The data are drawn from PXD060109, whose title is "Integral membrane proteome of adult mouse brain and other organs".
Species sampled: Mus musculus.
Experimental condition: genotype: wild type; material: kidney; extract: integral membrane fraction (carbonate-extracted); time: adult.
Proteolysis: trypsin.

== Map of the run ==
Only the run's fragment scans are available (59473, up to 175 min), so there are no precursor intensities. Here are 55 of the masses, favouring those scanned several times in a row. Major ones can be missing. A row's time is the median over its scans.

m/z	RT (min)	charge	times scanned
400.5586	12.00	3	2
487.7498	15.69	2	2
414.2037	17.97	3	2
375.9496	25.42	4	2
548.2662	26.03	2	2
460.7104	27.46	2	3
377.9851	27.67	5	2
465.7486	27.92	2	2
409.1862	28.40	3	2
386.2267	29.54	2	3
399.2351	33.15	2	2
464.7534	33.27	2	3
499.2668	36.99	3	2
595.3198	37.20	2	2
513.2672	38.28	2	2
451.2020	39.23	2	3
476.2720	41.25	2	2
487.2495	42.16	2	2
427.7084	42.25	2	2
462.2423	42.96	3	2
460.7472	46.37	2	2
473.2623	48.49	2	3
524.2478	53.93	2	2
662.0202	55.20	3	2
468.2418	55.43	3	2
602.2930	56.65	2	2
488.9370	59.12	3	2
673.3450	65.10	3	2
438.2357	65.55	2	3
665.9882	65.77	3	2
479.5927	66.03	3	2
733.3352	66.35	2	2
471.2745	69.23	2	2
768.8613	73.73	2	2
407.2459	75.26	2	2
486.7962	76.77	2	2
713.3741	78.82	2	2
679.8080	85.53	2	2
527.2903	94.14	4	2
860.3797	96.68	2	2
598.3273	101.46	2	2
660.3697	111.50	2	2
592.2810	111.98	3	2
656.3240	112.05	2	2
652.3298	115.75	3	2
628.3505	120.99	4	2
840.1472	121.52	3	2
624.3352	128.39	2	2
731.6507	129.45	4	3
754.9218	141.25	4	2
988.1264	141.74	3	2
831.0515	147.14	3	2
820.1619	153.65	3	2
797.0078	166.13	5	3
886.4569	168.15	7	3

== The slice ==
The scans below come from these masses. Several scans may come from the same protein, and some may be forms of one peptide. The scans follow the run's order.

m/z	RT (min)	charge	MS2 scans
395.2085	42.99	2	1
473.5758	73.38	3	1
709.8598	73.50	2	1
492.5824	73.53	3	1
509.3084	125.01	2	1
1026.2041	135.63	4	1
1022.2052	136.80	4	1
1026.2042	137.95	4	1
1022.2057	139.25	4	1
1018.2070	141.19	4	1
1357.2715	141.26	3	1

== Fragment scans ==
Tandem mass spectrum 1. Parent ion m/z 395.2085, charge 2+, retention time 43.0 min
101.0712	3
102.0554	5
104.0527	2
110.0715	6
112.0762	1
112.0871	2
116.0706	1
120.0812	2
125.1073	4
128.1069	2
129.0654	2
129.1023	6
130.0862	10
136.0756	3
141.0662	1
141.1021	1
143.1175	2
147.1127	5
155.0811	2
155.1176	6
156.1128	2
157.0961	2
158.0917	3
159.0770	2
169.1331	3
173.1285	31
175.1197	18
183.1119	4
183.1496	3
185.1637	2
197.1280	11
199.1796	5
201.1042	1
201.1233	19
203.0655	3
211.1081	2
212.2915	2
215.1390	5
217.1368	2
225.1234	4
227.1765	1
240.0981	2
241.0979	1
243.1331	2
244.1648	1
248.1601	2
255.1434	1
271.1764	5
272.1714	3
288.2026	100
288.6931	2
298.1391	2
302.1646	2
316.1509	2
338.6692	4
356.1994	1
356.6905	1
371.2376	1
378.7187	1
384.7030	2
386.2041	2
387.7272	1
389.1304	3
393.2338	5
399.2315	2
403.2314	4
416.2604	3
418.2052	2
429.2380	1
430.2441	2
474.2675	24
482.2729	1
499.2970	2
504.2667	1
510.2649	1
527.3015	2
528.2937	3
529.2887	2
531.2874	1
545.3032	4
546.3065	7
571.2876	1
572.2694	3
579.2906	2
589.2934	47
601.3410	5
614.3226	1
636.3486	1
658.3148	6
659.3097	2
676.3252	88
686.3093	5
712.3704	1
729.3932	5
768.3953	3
Proposed peptide: LSDADLR [confident, 99%]
Protein: Cytochrome P450 4B1 (Cyp4b1, Q64462)
Marked peaks:
m/z 112.0871: Imm-R-NH3
m/z 158.0917: y1-NH3
m/z 173.1285: a2
m/z 175.1197: y1
m/z 183.1119: b2-H2O
m/z 201.1233: b2
m/z 203.0655: internal SD
m/z 271.1764: y2-NH3
m/z 288.2026: y2
m/z 298.1391: b3-H2O
m/z 316.1509: b3
m/z 338.6692: y6^2+
m/z 386.2041: precursor-H2O^2+
m/z 389.1304: internal SDAD
m/z 403.2314: y3
m/z 474.2675: y4
m/z 571.2876: y5-H2O
m/z 572.2694: y5-NH3
m/z 589.2934: y5
m/z 658.3148: y6-H2O
m/z 659.3097: y6-NH3
m/z 676.3252: y6

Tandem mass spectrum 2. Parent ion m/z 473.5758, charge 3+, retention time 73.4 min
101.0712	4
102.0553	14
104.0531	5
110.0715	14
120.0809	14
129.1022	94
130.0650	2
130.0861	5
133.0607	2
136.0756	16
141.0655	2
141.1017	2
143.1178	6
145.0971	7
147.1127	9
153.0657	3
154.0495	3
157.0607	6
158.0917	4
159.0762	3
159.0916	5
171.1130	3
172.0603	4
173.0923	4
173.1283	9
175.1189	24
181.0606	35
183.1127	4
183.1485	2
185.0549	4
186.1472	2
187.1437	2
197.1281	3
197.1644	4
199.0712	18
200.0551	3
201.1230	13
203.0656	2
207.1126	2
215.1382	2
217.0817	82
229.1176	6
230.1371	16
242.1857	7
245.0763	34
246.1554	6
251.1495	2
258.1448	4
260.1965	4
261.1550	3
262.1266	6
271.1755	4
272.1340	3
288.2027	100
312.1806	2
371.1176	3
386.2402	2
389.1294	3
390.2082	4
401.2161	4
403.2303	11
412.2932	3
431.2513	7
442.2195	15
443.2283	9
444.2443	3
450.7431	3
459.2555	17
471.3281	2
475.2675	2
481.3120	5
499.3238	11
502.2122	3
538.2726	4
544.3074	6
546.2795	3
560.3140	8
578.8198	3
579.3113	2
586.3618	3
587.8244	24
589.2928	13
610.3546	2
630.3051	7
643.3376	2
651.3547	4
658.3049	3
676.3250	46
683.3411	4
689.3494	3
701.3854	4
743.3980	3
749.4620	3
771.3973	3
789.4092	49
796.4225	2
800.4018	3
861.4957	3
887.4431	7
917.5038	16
Against scan 1, this peptide measures about 629.30 Da heavier. The peaks in common include scan 1's y1, y2, y3, y5 and y6.
Proposed peptide: DESGIKLSDADLR [confident, 99%]
Protein: Cytochrome P450 4B1 (Cyp4b1, Q64462)
Marked peaks:
m/z 102.0553: Imm-E
m/z 143.1178: internal GI-CO
m/z 158.0917: y1-NH3
m/z 171.1130: internal GI
m/z 173.1283: internal LS-CO
m/z 175.1189: y1
m/z 183.1127: internal LS-H2O
m/z 185.0549: internal SD-H2O
m/z 201.1230: internal LS
m/z 203.0656: internal SD
m/z 217.0817: a2
m/z 229.1176: internal DL
m/z 242.1857: internal IK
m/z 245.0763: b2
m/z 258.1448: internal SGI
m/z 271.1755: y2-NH3
m/z 288.2027: y2
m/z 371.1176: b4-H2O
m/z 386.2402: internal SGIK
m/z 389.1294: b4
m/z 403.2303: y3
m/z 412.2932: internal GIKL
m/z 444.2443: internal KLSD
m/z 450.7431: y8-NH3^2+
m/z 459.2555: y8^2+
m/z 502.2122: b5
m/z 544.3074: y10^2+
m/z 578.8198: y11-H2O^2+
m/z 579.3113: y11-NH3^2+
m/z 587.8244: y11^2+
m/z 589.2928: y5
m/z 630.3051: b6
m/z 643.3376: y12-H2O^2+
m/z 676.3250: y6
m/z 743.3980: b7
m/z 771.3973: y7-H2O
m/z 789.4092: y7
m/z 917.5038: y8

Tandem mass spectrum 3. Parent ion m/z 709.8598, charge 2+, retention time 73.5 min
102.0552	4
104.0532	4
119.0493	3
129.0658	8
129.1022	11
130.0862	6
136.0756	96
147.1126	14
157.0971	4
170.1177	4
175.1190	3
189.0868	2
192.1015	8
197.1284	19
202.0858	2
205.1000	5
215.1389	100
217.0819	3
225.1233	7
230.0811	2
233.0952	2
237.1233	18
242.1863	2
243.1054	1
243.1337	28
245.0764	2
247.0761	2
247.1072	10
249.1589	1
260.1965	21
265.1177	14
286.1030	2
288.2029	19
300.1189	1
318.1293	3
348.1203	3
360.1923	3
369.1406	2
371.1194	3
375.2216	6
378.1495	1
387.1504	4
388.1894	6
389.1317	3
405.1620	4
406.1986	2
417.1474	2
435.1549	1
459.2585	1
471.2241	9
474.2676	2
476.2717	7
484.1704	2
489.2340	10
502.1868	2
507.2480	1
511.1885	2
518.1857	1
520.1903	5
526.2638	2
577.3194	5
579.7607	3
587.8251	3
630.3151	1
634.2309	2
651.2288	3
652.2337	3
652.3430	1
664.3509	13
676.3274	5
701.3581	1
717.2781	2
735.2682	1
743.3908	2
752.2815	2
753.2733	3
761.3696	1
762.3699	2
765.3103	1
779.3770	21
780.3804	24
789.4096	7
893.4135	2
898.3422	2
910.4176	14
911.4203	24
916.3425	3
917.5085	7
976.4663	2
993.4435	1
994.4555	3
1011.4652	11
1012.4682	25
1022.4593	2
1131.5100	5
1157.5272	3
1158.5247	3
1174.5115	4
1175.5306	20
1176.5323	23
Same neutral mass as scan 2, at another charge and at about the same time. The peaks in common include that scan's b7, y1, y2, y6, y7, y8, y8^2+ and y11^2+.
Proposed peptide: DESGIKLSDADLR [fairly confident, 90%]
Protein: Cytochrome P450 4B1 (Cyp4b1, Q64462)
Marked peaks:
m/z 102.0552: Imm-E
m/z 175.1190: y1
m/z 217.0819: a2
m/z 245.0764: b2
m/z 288.2029: y2
m/z 371.1194: b4-H2O
m/z 389.1317: b4
m/z 459.2585: y8^2+
m/z 474.2676: y4
m/z 587.8251: y11^2+
m/z 630.3151: b6
m/z 652.3430: y12^2+
m/z 676.3274: y6
m/z 701.3581: precursor-NH3^2+
m/z 743.3908: b7
m/z 789.4096: y7
m/z 917.5085: y8
m/z 1131.5100: b11
Further peaks fit a co-eluting peptide: EIYTMDSTTDIK/2 at m/z 708.83, with y1 147.1126, b2 243.1337, y2 260.1965, y3 375.2216, b3 406.1986, y4 476.2717, b4 507.2480, y5 577.3194, y6 664.3509, y7 779.3770, y8 910.4176, y9 1011.4652

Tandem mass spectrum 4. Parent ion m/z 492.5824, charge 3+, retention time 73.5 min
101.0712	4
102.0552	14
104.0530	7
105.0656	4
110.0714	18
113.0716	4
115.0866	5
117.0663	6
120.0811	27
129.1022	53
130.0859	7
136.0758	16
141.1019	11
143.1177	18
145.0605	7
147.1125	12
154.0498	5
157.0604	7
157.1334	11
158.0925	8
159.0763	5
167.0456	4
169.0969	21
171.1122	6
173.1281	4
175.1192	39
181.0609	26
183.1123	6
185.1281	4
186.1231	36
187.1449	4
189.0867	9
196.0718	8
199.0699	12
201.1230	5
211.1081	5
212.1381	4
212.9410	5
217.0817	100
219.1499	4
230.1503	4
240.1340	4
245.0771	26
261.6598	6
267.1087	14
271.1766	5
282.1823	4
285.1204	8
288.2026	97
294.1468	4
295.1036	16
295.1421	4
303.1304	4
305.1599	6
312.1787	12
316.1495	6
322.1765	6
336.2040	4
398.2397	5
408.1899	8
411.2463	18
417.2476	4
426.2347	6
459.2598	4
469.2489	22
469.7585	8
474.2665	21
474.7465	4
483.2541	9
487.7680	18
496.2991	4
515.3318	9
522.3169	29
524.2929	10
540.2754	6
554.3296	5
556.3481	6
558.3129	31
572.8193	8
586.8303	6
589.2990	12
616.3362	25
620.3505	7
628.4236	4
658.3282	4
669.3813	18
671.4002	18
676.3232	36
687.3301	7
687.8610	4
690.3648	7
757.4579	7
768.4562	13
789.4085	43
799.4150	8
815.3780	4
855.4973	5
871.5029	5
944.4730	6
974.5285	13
Relative to scan 2, this peptide measures about 57.02 Da heavier. Recurring here: that scan's b2, y1, y2, y5, y6 and y7. Shifted by that mass, divided by the ion's charge: that scan's b6 to 687.3301, y8 to 974.5285, y8^2+ to 487.7680, y10^2+ to 572.8193, y11^2+ to 616.3362.
Proposed peptide: DESGIK[Carbamidomethyl]LSDADLR [fairly confident, 90%]
Protein: Cytochrome P450 4B1 (Cyp4b1, Q64462)
Marked peaks:
m/z 102.0552: Imm-E
m/z 158.0925: y1-NH3
m/z 175.1192: y1
m/z 217.0817: a2
m/z 245.0771: b2
m/z 271.1766: y2-NH3
m/z 288.2026: y2
m/z 316.1495: internal LSD
m/z 474.2665: y4
m/z 487.7680: y8^2+
m/z 572.8193: y10^2+
m/z 589.2990: y5
m/z 616.3362: y11^2+
m/z 676.3232: y6
m/z 687.3301: b6
m/z 789.4085: y7
m/z 974.5285: y8

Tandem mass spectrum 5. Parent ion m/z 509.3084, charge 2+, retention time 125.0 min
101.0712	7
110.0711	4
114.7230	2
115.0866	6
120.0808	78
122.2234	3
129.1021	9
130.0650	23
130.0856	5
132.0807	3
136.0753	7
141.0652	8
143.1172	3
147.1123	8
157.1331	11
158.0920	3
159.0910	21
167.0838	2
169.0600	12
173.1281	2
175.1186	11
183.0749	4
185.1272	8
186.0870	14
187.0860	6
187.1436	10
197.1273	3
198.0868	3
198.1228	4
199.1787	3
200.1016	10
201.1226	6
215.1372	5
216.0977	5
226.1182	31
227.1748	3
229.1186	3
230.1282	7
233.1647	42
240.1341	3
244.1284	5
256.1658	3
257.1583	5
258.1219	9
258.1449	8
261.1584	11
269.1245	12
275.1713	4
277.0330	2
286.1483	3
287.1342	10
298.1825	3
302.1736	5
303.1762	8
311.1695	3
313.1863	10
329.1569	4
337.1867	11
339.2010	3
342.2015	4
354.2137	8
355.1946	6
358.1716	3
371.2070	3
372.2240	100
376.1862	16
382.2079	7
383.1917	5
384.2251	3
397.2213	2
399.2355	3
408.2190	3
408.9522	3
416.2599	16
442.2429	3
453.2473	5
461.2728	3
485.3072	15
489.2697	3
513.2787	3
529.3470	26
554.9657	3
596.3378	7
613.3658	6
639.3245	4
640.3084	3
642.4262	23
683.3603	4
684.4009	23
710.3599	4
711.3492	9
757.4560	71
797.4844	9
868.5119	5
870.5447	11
Proposed peptide: FLDILLGAR [confident, 99%]
Protein: Cytochrome P450 4B1 (Cyp4b1, Q64462)
Marked peaks:
m/z 120.0808: Imm-F
m/z 158.0920: y1-NH3
m/z 175.1186: y1
m/z 233.1647: a2
m/z 261.1584: b2
m/z 286.1483: y3-NH3
m/z 303.1762: y3
m/z 342.2015: internal LDI
m/z 358.1716: b3-H2O
m/z 376.1862: b3
m/z 399.2355: y4-NH3
m/z 416.2599: y4
m/z 461.2728: a4
m/z 489.2697: b4
m/z 529.3470: y5
m/z 642.4262: y6
m/z 757.4560: y7
m/z 870.5447: y8

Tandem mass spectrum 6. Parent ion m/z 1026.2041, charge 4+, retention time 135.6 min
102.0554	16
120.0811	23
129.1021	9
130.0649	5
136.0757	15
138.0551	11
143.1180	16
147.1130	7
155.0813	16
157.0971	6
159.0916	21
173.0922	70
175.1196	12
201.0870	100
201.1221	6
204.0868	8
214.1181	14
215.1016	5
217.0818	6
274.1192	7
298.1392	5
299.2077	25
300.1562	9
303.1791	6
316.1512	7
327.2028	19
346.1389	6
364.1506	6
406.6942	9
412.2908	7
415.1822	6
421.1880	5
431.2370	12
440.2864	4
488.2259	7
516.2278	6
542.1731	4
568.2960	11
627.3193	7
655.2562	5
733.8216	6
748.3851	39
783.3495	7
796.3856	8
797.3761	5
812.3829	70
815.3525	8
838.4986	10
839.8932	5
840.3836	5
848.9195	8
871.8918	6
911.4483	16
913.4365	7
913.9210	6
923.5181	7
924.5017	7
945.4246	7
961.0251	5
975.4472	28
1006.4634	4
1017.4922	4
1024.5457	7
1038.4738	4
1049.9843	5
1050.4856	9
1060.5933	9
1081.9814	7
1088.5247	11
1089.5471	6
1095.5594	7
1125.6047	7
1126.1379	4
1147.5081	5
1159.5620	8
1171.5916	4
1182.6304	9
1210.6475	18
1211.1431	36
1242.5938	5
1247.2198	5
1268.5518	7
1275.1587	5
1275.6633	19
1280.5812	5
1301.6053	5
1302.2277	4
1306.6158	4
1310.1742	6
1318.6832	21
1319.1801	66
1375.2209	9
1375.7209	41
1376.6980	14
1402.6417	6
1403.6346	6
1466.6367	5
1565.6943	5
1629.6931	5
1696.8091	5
Proposed peptide: AEVDTFMFEGHDTTTSGISWFLYC[Carbamidomethyl]M[Oxidation]ALYPM[Oxidation]HQQR [confident, 99%]
Protein: Cytochrome P450 4B1 (Cyp4b1, Q64462)
Marked peaks:
m/z 102.0554: Imm-E
m/z 120.0811: Imm-F
m/z 136.0757: Imm-Y
m/z 159.0916: Imm-W
m/z 173.0922: a2
m/z 175.1196: y1
m/z 201.0870: b2
m/z 298.1392: internal VDT-H2O
m/z 300.1562: b3
m/z 303.1791: y2
m/z 316.1512: internal VDT
m/z 346.1389: internal DTF-H2O
m/z 364.1506: internal DTF
m/z 406.6942: y6^2+
m/z 415.1822: b4
m/z 421.1880: internal SWF
m/z 431.2370: y3
m/z 488.2259: y7^2+
m/z 516.2278: b5
m/z 542.1731: internal YC[Carbamidomethyl]M[Oxidation]A
m/z 568.2960: y4
m/z 733.8216: y11^2+
m/z 748.3851: y6-CH4SO
m/z 783.3495: y12-CH4SO^2+
m/z 812.3829: y6
m/z 815.3525: y12^2+
m/z 839.8932: y13-CH4SO^2+
m/z 871.8918: y13^2+
m/z 911.4483: y7-CH4SO
m/z 945.4246: y14^2+
m/z 975.4472: y7
m/z 1006.4634: y15-CH4SO^2+
m/z 1038.4738: y15^2+
m/z 1049.9843: y16-CH4SO^2+
m/z 1050.4856: y16-CH4SO^2+ isotope
m/z 1081.9814: y16^2+
m/z 1088.5247: y8
m/z 1159.5620: y9
m/z 1306.6158: y10
m/z 1402.6417: y11-CH4SO
m/z 1403.6346: y11-CH4SO isotope
m/z 1466.6367: y11
m/z 1565.6943: y12-CH4SO
m/z 1629.6931: y12

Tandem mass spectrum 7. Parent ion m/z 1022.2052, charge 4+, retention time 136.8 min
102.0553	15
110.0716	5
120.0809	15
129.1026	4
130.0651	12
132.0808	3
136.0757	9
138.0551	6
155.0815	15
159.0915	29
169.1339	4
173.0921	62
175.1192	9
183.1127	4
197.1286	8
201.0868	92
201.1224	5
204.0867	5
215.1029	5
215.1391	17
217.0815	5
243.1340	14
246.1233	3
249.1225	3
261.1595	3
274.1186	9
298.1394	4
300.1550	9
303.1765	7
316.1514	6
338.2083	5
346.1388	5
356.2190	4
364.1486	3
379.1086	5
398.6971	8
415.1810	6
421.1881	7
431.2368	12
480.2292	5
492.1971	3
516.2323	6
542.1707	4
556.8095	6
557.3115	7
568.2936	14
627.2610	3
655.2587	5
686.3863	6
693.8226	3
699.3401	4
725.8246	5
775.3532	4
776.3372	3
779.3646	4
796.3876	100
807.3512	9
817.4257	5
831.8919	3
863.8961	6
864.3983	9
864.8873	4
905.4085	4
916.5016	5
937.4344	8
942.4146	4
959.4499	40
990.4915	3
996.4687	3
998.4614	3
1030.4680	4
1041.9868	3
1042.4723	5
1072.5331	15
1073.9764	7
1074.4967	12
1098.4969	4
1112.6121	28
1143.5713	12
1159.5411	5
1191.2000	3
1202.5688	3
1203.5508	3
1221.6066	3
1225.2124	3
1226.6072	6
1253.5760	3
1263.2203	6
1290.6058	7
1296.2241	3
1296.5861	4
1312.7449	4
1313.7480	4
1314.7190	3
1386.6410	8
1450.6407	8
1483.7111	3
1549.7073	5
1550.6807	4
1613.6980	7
Compared with scan 6, the neutral mass is about 16.00 Da lighter. The peaks in common include that scan's b2, b3, b4, b5, y1, y2, y3 and y4. Shifted by that mass, divided by the ion's charge: that scan's y6 to 796.3876, y6^2+ to 398.6971, y7 to 959.4499, y7^2+ to 480.2292, y8 to 1072.5331.
Proposed peptide: AEVDTFMFEGHDTTTSGISWFLYC[Carbamidomethyl]M[Oxidation]ALYPMHQQR [confident, 99%]
Protein: Cytochrome P450 4B1 (Cyp4b1, Q64462)
Marked peaks:
m/z 102.0553: Imm-E
m/z 110.0716: Imm-H
m/z 120.0809: Imm-F
m/z 136.0757: Imm-Y
m/z 159.0915: Imm-W
m/z 173.0921: a2
m/z 175.1192: y1
m/z 183.1127: internal IS-H2O
m/z 201.0868: b2
m/z 201.1224: internal IS
m/z 215.1029: internal VD
m/z 217.0815: internal DT
m/z 246.1233: internal SW-CO
m/z 249.1225: internal TF
m/z 261.1595: internal FL
m/z 274.1186: internal SW
m/z 298.1394: internal VDT-H2O
m/z 300.1550: b3
m/z 303.1765: y2
m/z 316.1514: internal VDT
m/z 346.1388: internal DTF-H2O
m/z 364.1486: internal DTF
m/z 379.1086: internal C[Carbamidomethyl]M[Oxidation]A
m/z 398.6971: y6^2+
m/z 415.1810: b4
m/z 421.1881: internal SWF
m/z 431.2368: y3
m/z 480.2292: y7^2+
m/z 492.1971: internal C[Carbamidomethyl]M[Oxidation]AL
m/z 516.2323: b5
m/z 542.1707: internal YC[Carbamidomethyl]M[Oxidation]A
m/z 568.2936: y4
m/z 693.8226: y11-CH4SO^2+
m/z 699.3401: y5
m/z 725.8246: y11^2+
m/z 775.3532: y12-CH4SO^2+
m/z 779.3646: y6-NH3
m/z 796.3876: y6
m/z 807.3512: y12^2+
m/z 831.8919: y13-CH4SO^2+
m/z 863.8961: y13^2+
m/z 864.3983: y13^2+ isotope
m/z 937.4344: y14^2+
m/z 959.4499: y7
m/z 1030.4680: y15^2+
m/z 1041.9868: y16-CH4SO^2+
m/z 1072.5331: y8
m/z 1073.9764: y16^2+
m/z 1143.5713: y9
m/z 1226.6072: y10-CH4SO
m/z 1290.6058: y10
m/z 1386.6410: y11-CH4SO
m/z 1450.6407: y11
m/z 1549.7073: y12-CH4SO
m/z 1613.6980: y12

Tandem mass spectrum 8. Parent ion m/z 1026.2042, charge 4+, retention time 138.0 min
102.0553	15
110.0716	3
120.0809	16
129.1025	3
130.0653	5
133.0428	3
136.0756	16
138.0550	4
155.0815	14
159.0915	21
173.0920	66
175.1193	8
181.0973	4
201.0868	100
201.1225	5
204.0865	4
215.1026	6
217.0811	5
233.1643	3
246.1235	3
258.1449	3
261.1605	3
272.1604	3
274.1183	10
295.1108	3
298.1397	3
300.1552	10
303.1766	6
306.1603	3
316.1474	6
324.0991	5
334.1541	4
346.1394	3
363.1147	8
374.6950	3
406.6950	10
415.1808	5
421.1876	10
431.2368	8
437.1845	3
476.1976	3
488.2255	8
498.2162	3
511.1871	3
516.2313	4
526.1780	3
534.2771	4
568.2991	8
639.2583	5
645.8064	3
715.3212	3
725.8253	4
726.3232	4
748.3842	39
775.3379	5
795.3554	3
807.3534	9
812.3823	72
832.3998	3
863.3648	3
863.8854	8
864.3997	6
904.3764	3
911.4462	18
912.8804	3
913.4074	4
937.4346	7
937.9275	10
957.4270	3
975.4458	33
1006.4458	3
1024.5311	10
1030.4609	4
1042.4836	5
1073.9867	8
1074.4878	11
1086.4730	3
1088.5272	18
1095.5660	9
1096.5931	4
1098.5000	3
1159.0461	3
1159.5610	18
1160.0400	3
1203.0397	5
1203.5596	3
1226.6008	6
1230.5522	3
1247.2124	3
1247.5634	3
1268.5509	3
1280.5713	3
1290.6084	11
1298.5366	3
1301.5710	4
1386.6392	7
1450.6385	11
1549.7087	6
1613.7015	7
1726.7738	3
Same precursor as scan 6, but 2 min later. A modification may sit on another residue here, which would move the fragments between the two sites. The peaks in common include that scan's y3, y4, y6, y6^2+, y7, y7^2+, y8 and y9.
Proposed peptide: AEVDTFM[Oxidation]FEGHDTTTSGISWFLYC[Carbamidomethyl]MALYPM[Oxidation]HQQR [confident, 99%]
Protein: Cytochrome P450 4B1 (Cyp4b1, Q64462)
Marked peaks:
m/z 102.0553: Imm-E
m/z 110.0716: Imm-H
m/z 120.0809: Imm-F
m/z 133.0428: Imm-C(cam)
m/z 136.0756: Imm-Y
m/z 159.0915: Imm-W
m/z 173.0920: a2
m/z 175.1193: y1
m/z 201.0868: b2
m/z 201.1225: internal IS
m/z 215.1026: internal VD
m/z 217.0811: internal DT
m/z 233.1643: internal FL-CO
m/z 246.1235: internal SW-CO
m/z 258.1449: internal SGI
m/z 261.1605: internal FL
m/z 272.1604: a3
m/z 274.1183: internal SW
m/z 295.1108: internal FM[Oxidation]
m/z 298.1397: internal VDT-H2O
m/z 300.1552: b3
m/z 303.1766: y2
m/z 306.1603: internal WF-CO
m/z 316.1474: internal VDT
m/z 324.0991: internal YC[Carbamidomethyl]
m/z 334.1541: internal WF
m/z 363.1147: internal C[Carbamidomethyl]MA
m/z 374.6950: y6-CH4SO^2+
m/z 406.6950: y6^2+
m/z 415.1808: b4
m/z 421.1876: internal SWF
m/z 431.2368: y3
m/z 437.1845: internal LYC[Carbamidomethyl]
m/z 476.1976: internal C[Carbamidomethyl]MAL
m/z 488.2255: y7^2+
m/z 498.2162: b5-H2O
m/z 511.1871: internal DTFM[Oxidation]
m/z 516.2313: b5
m/z 526.1780: internal YC[Carbamidomethyl]MA
m/z 568.2991: y4
m/z 645.8064: y10^2+
m/z 715.3212: y5
m/z 725.8253: y11^2+
m/z 726.3232: y11^2+ isotope
m/z 748.3842: y6-CH4SO
m/z 795.3554: y6-NH3
m/z 807.3534: y12^2+
m/z 812.3823: y6
m/z 863.8854: y13^2+
m/z 911.4462: y7-CH4SO
m/z 912.8804: b17-H2O^2+
m/z 937.4346: y14^2+
m/z 975.4458: y7
m/z 1024.5311: y8-CH4SO
m/z 1030.4609: y15^2+
m/z 1073.9867: y16^2+
m/z 1074.4878: y16^2+ isotope
m/z 1088.5272: y8
m/z 1095.5660: y9-CH4SO
m/z 1159.0461: y18^2+
m/z 1159.5610: y9
m/z 1226.6008: y10-CH4SO
m/z 1290.6084: y10
m/z 1386.6392: y11-CH4SO
m/z 1450.6385: y11
m/z 1549.7087: y12-CH4SO
m/z 1613.7015: y12
m/z 1726.7738: y13

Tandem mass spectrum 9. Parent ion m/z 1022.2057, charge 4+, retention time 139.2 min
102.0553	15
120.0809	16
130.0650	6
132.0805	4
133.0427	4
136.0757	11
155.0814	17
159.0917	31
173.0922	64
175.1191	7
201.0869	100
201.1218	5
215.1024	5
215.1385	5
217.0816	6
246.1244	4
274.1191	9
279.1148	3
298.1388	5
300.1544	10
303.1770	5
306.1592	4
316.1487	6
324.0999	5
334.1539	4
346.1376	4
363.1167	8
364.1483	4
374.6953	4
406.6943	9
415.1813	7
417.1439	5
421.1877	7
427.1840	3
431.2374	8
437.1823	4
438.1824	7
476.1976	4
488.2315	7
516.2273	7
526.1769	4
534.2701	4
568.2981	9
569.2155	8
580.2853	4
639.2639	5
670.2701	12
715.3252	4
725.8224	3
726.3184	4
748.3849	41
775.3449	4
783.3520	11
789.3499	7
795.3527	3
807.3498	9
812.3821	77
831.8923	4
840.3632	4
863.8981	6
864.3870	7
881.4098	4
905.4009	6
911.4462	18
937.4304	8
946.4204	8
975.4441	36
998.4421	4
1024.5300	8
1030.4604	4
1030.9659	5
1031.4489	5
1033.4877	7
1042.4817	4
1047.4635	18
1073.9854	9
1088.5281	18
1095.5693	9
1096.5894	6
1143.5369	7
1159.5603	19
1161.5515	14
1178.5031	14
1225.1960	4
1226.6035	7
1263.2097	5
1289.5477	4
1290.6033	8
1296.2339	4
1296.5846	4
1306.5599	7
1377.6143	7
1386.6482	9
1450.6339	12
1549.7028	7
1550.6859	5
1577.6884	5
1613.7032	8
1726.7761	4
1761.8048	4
Same precursor as scan 7, but 2 min later. A modification may sit on another residue here, which would move the fragments between the two sites. Shared peaks include that scan's y11, y11^2+, y12, y12^2+, y13^2+, y14^2+, y15^2+ and y16^2+.
Proposed peptide: AEVDTFMFEGHDTTTSGISWFLYC[Carbamidomethyl]MALYPM[Oxidation]HQQR [confident, 99%]
Protein: Cytochrome P450 4B1 (Cyp4b1, Q64462)
Marked peaks:
m/z 102.0553: Imm-E
m/z 120.0809: Imm-F
m/z 133.0427: Imm-C(cam)
m/z 136.0757: Imm-Y
m/z 159.0917: Imm-W
m/z 173.0922: a2
m/z 175.1191: y1
m/z 201.0869: b2
m/z 201.1218: internal IS
m/z 215.1024: internal VD
m/z 217.0816: internal DT
m/z 246.1244: internal SW-CO
m/z 274.1191: internal SW
m/z 279.1148: internal FM
m/z 298.1388: internal VDT-H2O
m/z 300.1544: b3
m/z 303.1770: y2
m/z 306.1592: internal WF-CO
m/z 316.1487: internal VDT
m/z 324.0999: internal YC[Carbamidomethyl]
m/z 334.1539: internal WF
m/z 346.1376: internal DTF-H2O
m/z 363.1167: internal C[Carbamidomethyl]MA
m/z 364.1483: internal DTF
m/z 374.6953: y6-CH4SO^2+
m/z 406.6943: y6^2+
m/z 415.1813: b4
m/z 421.1877: internal SWF
m/z 431.2374: y3
m/z 437.1823: internal LYC[Carbamidomethyl]
m/z 476.1976: internal C[Carbamidomethyl]MAL
m/z 488.2315: y7^2+
m/z 516.2273: b5
m/z 526.1769: internal YC[Carbamidomethyl]MA
m/z 534.2701: internal ISWF
m/z 568.2981: y4
m/z 580.2853: y9^2+
m/z 715.3252: y5
m/z 725.8224: y11^2+
m/z 726.3184: y11^2+ isotope
m/z 748.3849: y6-CH4SO
m/z 795.3527: y6-NH3
m/z 807.3498: y12^2+
m/z 812.3821: y6
m/z 831.8923: y13-CH4SO^2+
m/z 863.8981: y13^2+
m/z 911.4462: y7-CH4SO
m/z 937.4304: y14^2+
m/z 975.4441: y7
m/z 1024.5300: y8-CH4SO
m/z 1030.4604: y15^2+
m/z 1030.9659: y15^2+ isotope
m/z 1073.9854: y16^2+
m/z 1088.5281: y8
m/z 1095.5693: y9-CH4SO
m/z 1159.5603: y9
m/z 1226.6035: y10-CH4SO
m/z 1290.6033: y10
m/z 1450.6339: y11
m/z 1549.7028: y12-CH4SO
m/z 1613.7032: y12
m/z 1726.7761: y13
Further peaks fit a co-eluting peptide: EILGDRDSFQWDDLAQMTYLTMC[Carbamidomethyl]MK/3 at m/z 1023.13, with y3 438.1824, y5 670.2701, y6 783.3520, y7 946.4204, b9 1033.4877, y8 1047.4635, b10 1161.5515, y9 1178.5031, y10 1306.5599, b13 1577.6884, b15 1761.8048

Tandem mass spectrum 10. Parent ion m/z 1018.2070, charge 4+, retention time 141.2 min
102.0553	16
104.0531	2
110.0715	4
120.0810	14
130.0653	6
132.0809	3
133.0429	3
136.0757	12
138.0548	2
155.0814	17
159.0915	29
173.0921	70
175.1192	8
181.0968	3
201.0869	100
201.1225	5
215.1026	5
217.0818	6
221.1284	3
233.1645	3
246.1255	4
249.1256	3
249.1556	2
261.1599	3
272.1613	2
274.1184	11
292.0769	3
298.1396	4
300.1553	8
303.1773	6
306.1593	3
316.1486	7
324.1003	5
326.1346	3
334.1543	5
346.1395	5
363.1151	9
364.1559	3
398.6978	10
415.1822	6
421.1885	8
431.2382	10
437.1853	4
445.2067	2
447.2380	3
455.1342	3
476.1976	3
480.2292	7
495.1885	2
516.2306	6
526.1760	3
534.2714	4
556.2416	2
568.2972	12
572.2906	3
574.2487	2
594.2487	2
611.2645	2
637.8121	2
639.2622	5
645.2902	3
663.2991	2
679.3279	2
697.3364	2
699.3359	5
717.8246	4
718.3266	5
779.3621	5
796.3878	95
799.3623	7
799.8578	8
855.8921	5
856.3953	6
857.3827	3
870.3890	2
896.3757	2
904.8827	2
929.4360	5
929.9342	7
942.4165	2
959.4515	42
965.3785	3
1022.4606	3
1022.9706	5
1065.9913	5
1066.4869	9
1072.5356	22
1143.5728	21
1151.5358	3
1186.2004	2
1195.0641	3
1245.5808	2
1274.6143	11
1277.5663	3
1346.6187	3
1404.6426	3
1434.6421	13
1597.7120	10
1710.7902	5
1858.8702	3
Relative to scan 7, the neutral mass is about 15.99 Da lighter. Recurring here: that scan's y4, y5, y6, y6^2+, y7, y7^2+, y8 and y9. Shifted by that mass, divided by the ion's charge: scan 7's y10 to 1274.6143, y11 to 1434.6421, y11^2+ to 717.8246, y12 to 1597.7120, y12^2+ to 799.3623.
Proposed peptide: AEVDTFMFEGHDTTTSGISWFLYC[Carbamidomethyl]MALYPMHQQR [confident, 99%]
Protein: Cytochrome P450 4B1 (Cyp4b1, Q64462)
Marked peaks:
m/z 102.0553: Imm-E
m/z 104.0531: Imm-M
m/z 110.0715: Imm-H
m/z 120.0810: Imm-F
m/z 133.0429: Imm-C(cam)
m/z 136.0757: Imm-Y
m/z 159.0915: Imm-W
m/z 173.0921: a2
m/z 175.1192: y1
m/z 201.0869: b2
m/z 201.1225: internal IS
m/z 215.1026: internal VD
m/z 217.0818: internal DT
m/z 221.1284: internal TF-CO
m/z 233.1645: internal FL-CO
m/z 246.1255: internal SW-CO
m/z 249.1256: internal TF
m/z 261.1599: internal FL
m/z 272.1613: a3
m/z 274.1184: internal SW
m/z 292.0769: internal C[Carbamidomethyl]M
m/z 298.1396: internal VDT-H2O
m/z 300.1553: b3
m/z 303.1773: y2
m/z 306.1593: internal WF-CO
m/z 316.1486: internal VDT
m/z 324.1003: internal YC[Carbamidomethyl]
m/z 334.1543: internal WF
m/z 363.1151: internal C[Carbamidomethyl]MA
m/z 398.6978: y6^2+
m/z 415.1822: b4
m/z 421.1885: internal SWF
m/z 431.2382: y3
m/z 437.1853: internal LYC[Carbamidomethyl]
m/z 447.2380: internal WFL
m/z 476.1976: internal C[Carbamidomethyl]MAL
m/z 480.2292: y7^2+
m/z 495.1885: internal DTFM
m/z 516.2306: b5
m/z 526.1760: internal YC[Carbamidomethyl]MA
m/z 534.2714: internal ISWF
m/z 568.2972: y4
m/z 572.2906: y9^2+
m/z 637.8121: y10^2+
m/z 645.2902: b6-H2O
m/z 663.2991: b6
m/z 699.3359: y5
m/z 717.8246: y11^2+
m/z 718.3266: y11^2+ isotope
m/z 779.3621: y6-NH3
m/z 796.3878: y6
m/z 799.3623: y12^2+
m/z 799.8578: y12^2+ isotope
m/z 855.8921: y13^2+
m/z 856.3953: y13^2+ isotope
m/z 904.8827: b17-H2O^2+
m/z 929.4360: y14^2+
m/z 929.9342: y14^2+ isotope
m/z 942.4165: y7-NH3
m/z 959.4515: y7
m/z 1065.9913: y16^2+
m/z 1066.4869: y16^2+ isotope
m/z 1072.5356: y8
m/z 1143.5728: y9
m/z 1274.6143: y10
m/z 1434.6421: y11
m/z 1597.7120: y12
m/z 1710.7902: y13

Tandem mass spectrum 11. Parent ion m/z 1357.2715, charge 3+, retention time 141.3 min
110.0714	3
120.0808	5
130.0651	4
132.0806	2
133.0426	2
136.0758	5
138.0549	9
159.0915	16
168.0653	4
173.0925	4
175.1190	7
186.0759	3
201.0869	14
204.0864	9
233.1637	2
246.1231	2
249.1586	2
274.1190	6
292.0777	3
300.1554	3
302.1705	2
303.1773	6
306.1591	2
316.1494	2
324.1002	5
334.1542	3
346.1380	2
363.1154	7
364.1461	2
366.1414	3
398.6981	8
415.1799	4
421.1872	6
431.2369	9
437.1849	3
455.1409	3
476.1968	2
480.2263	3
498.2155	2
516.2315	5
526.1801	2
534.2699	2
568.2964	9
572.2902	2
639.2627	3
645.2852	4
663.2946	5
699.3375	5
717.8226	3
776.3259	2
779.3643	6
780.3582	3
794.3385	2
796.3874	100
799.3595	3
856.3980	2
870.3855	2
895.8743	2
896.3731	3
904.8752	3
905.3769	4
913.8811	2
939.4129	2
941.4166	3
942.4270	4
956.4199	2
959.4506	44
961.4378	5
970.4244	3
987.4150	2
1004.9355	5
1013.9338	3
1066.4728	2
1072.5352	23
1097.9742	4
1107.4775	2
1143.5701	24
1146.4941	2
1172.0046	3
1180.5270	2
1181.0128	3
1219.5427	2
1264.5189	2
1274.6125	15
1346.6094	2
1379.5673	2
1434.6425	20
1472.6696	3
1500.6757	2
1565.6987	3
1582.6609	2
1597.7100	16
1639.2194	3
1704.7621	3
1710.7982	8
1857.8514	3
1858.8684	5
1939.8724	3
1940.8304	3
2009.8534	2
The same neutral mass as scan 10, in a different charge state and at about the same time. The peaks in common include that scan's y9, y9^2+, y10, y11, y11^2+, y12, y12^2+ and y13.
Proposed peptide: AEVDTFMFEGHDTTTSGISWFLYC[Carbamidomethyl]MALYPMHQQR [confident, 99%]
Protein: Cytochrome P450 4B1 (Cyp4b1, Q64462)
Marked peaks:
m/z 110.0714: Imm-H
m/z 120.0808: Imm-F
m/z 133.0426: Imm-C(cam)
m/z 136.0758: Imm-Y
m/z 159.0915: Imm-W
m/z 173.0925: a2
m/z 175.1190: y1
m/z 201.0869: b2
m/z 246.1231: internal SW-CO
m/z 274.1190: internal SW
m/z 292.0777: internal C[Carbamidomethyl]M
m/z 300.1554: b3
m/z 303.1773: y2
m/z 306.1591: internal WF-CO
m/z 316.1494: internal VDT
m/z 324.1002: internal YC[Carbamidomethyl]
m/z 334.1542: internal WF
m/z 363.1154: internal C[Carbamidomethyl]MA
m/z 398.6981: y6^2+
m/z 415.1799: b4
m/z 421.1872: internal SWF
m/z 431.2369: y3
m/z 437.1849: internal LYC[Carbamidomethyl]
m/z 455.1409: internal YC[Carbamidomethyl]M
m/z 476.1968: internal C[Carbamidomethyl]MAL
m/z 480.2263: y7^2+
m/z 498.2155: b5-H2O
m/z 516.2315: b5
m/z 526.1801: internal YC[Carbamidomethyl]MA
m/z 534.2699: internal ISWF
m/z 568.2964: y4
m/z 572.2902: y9^2+
m/z 645.2852: b6-H2O
m/z 663.2946: b6
m/z 699.3375: y5
m/z 717.8226: y11^2+
m/z 776.3259: b7-H2O
m/z 779.3643: y6-NH3
m/z 794.3385: b7
m/z 796.3874: y6
m/z 799.3595: y12^2+
m/z 904.8752: b17-H2O^2+
m/z 905.3769: b17-H2O^2+ isotope
m/z 913.8811: b17^2+
m/z 941.4166: b8
m/z 942.4270: y7-NH3
m/z 959.4506: y7
m/z 970.4244: b18^2+
m/z 1004.9355: b19-H2O^2+
m/z 1013.9338: b19^2+
m/z 1072.5352: y8
m/z 1097.9742: b20-H2O^2+
m/z 1143.5701: y9
m/z 1180.5270: b21^2+
m/z 1264.5189: b11
m/z 1274.6125: y10
m/z 1379.5673: b12
m/z 1434.6425: y11
m/z 1500.6757: y25^2+
m/z 1597.7100: y12
m/z 1710.7982: y13
m/z 1857.8514: y14
m/z 1858.8684: y14 isotope

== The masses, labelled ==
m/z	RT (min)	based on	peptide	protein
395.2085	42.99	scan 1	LSDADLR	Cyp4b1
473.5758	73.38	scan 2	DESGIKLSDADLR	Cyp4b1
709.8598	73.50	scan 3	DESGIKLSDADLR	Cyp4b1
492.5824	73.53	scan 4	DESGIK[Carbamidomethyl]LSDADLR	Cyp4b1
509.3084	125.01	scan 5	FLDILLGAR	Cyp4b1
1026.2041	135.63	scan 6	AEVDTFMFEGHDTTTSGISWFLYC[Carbamidomethyl]M[Oxidation]ALYPM[Oxidation]HQQR	Cyp4b1
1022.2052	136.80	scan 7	AEVDTFMFEGHDTTTSGISWFLYC[Carbamidomethyl]M[Oxidation]ALYPMHQQR	Cyp4b1
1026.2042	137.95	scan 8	AEVDTFM[Oxidation]FEGHDTTTSGISWFLYC[Carbamidomethyl]MALYPM[Oxidation]HQQR	Cyp4b1
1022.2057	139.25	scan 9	AEVDTFMFEGHDTTTSGISWFLYC[Carbamidomethyl]MALYPM[Oxidation]HQQR	Cyp4b1
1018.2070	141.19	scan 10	AEVDTFMFEGHDTTTSGISWFLYC[Carbamidomethyl]MALYPMHQQR	Cyp4b1
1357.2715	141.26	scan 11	AEVDTFMFEGHDTTTSGISWFLYC[Carbamidomethyl]MALYPMHQQR	Cyp4b1

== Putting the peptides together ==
- Scans 1, 2, 3, 4, 5, 6, 7, 8, 9, 10 and 11: 4 peptides of Cytochrome P450 4B1 (Cyp4b1, Q64462). These scans cover residues 285-340 of its 511 residues.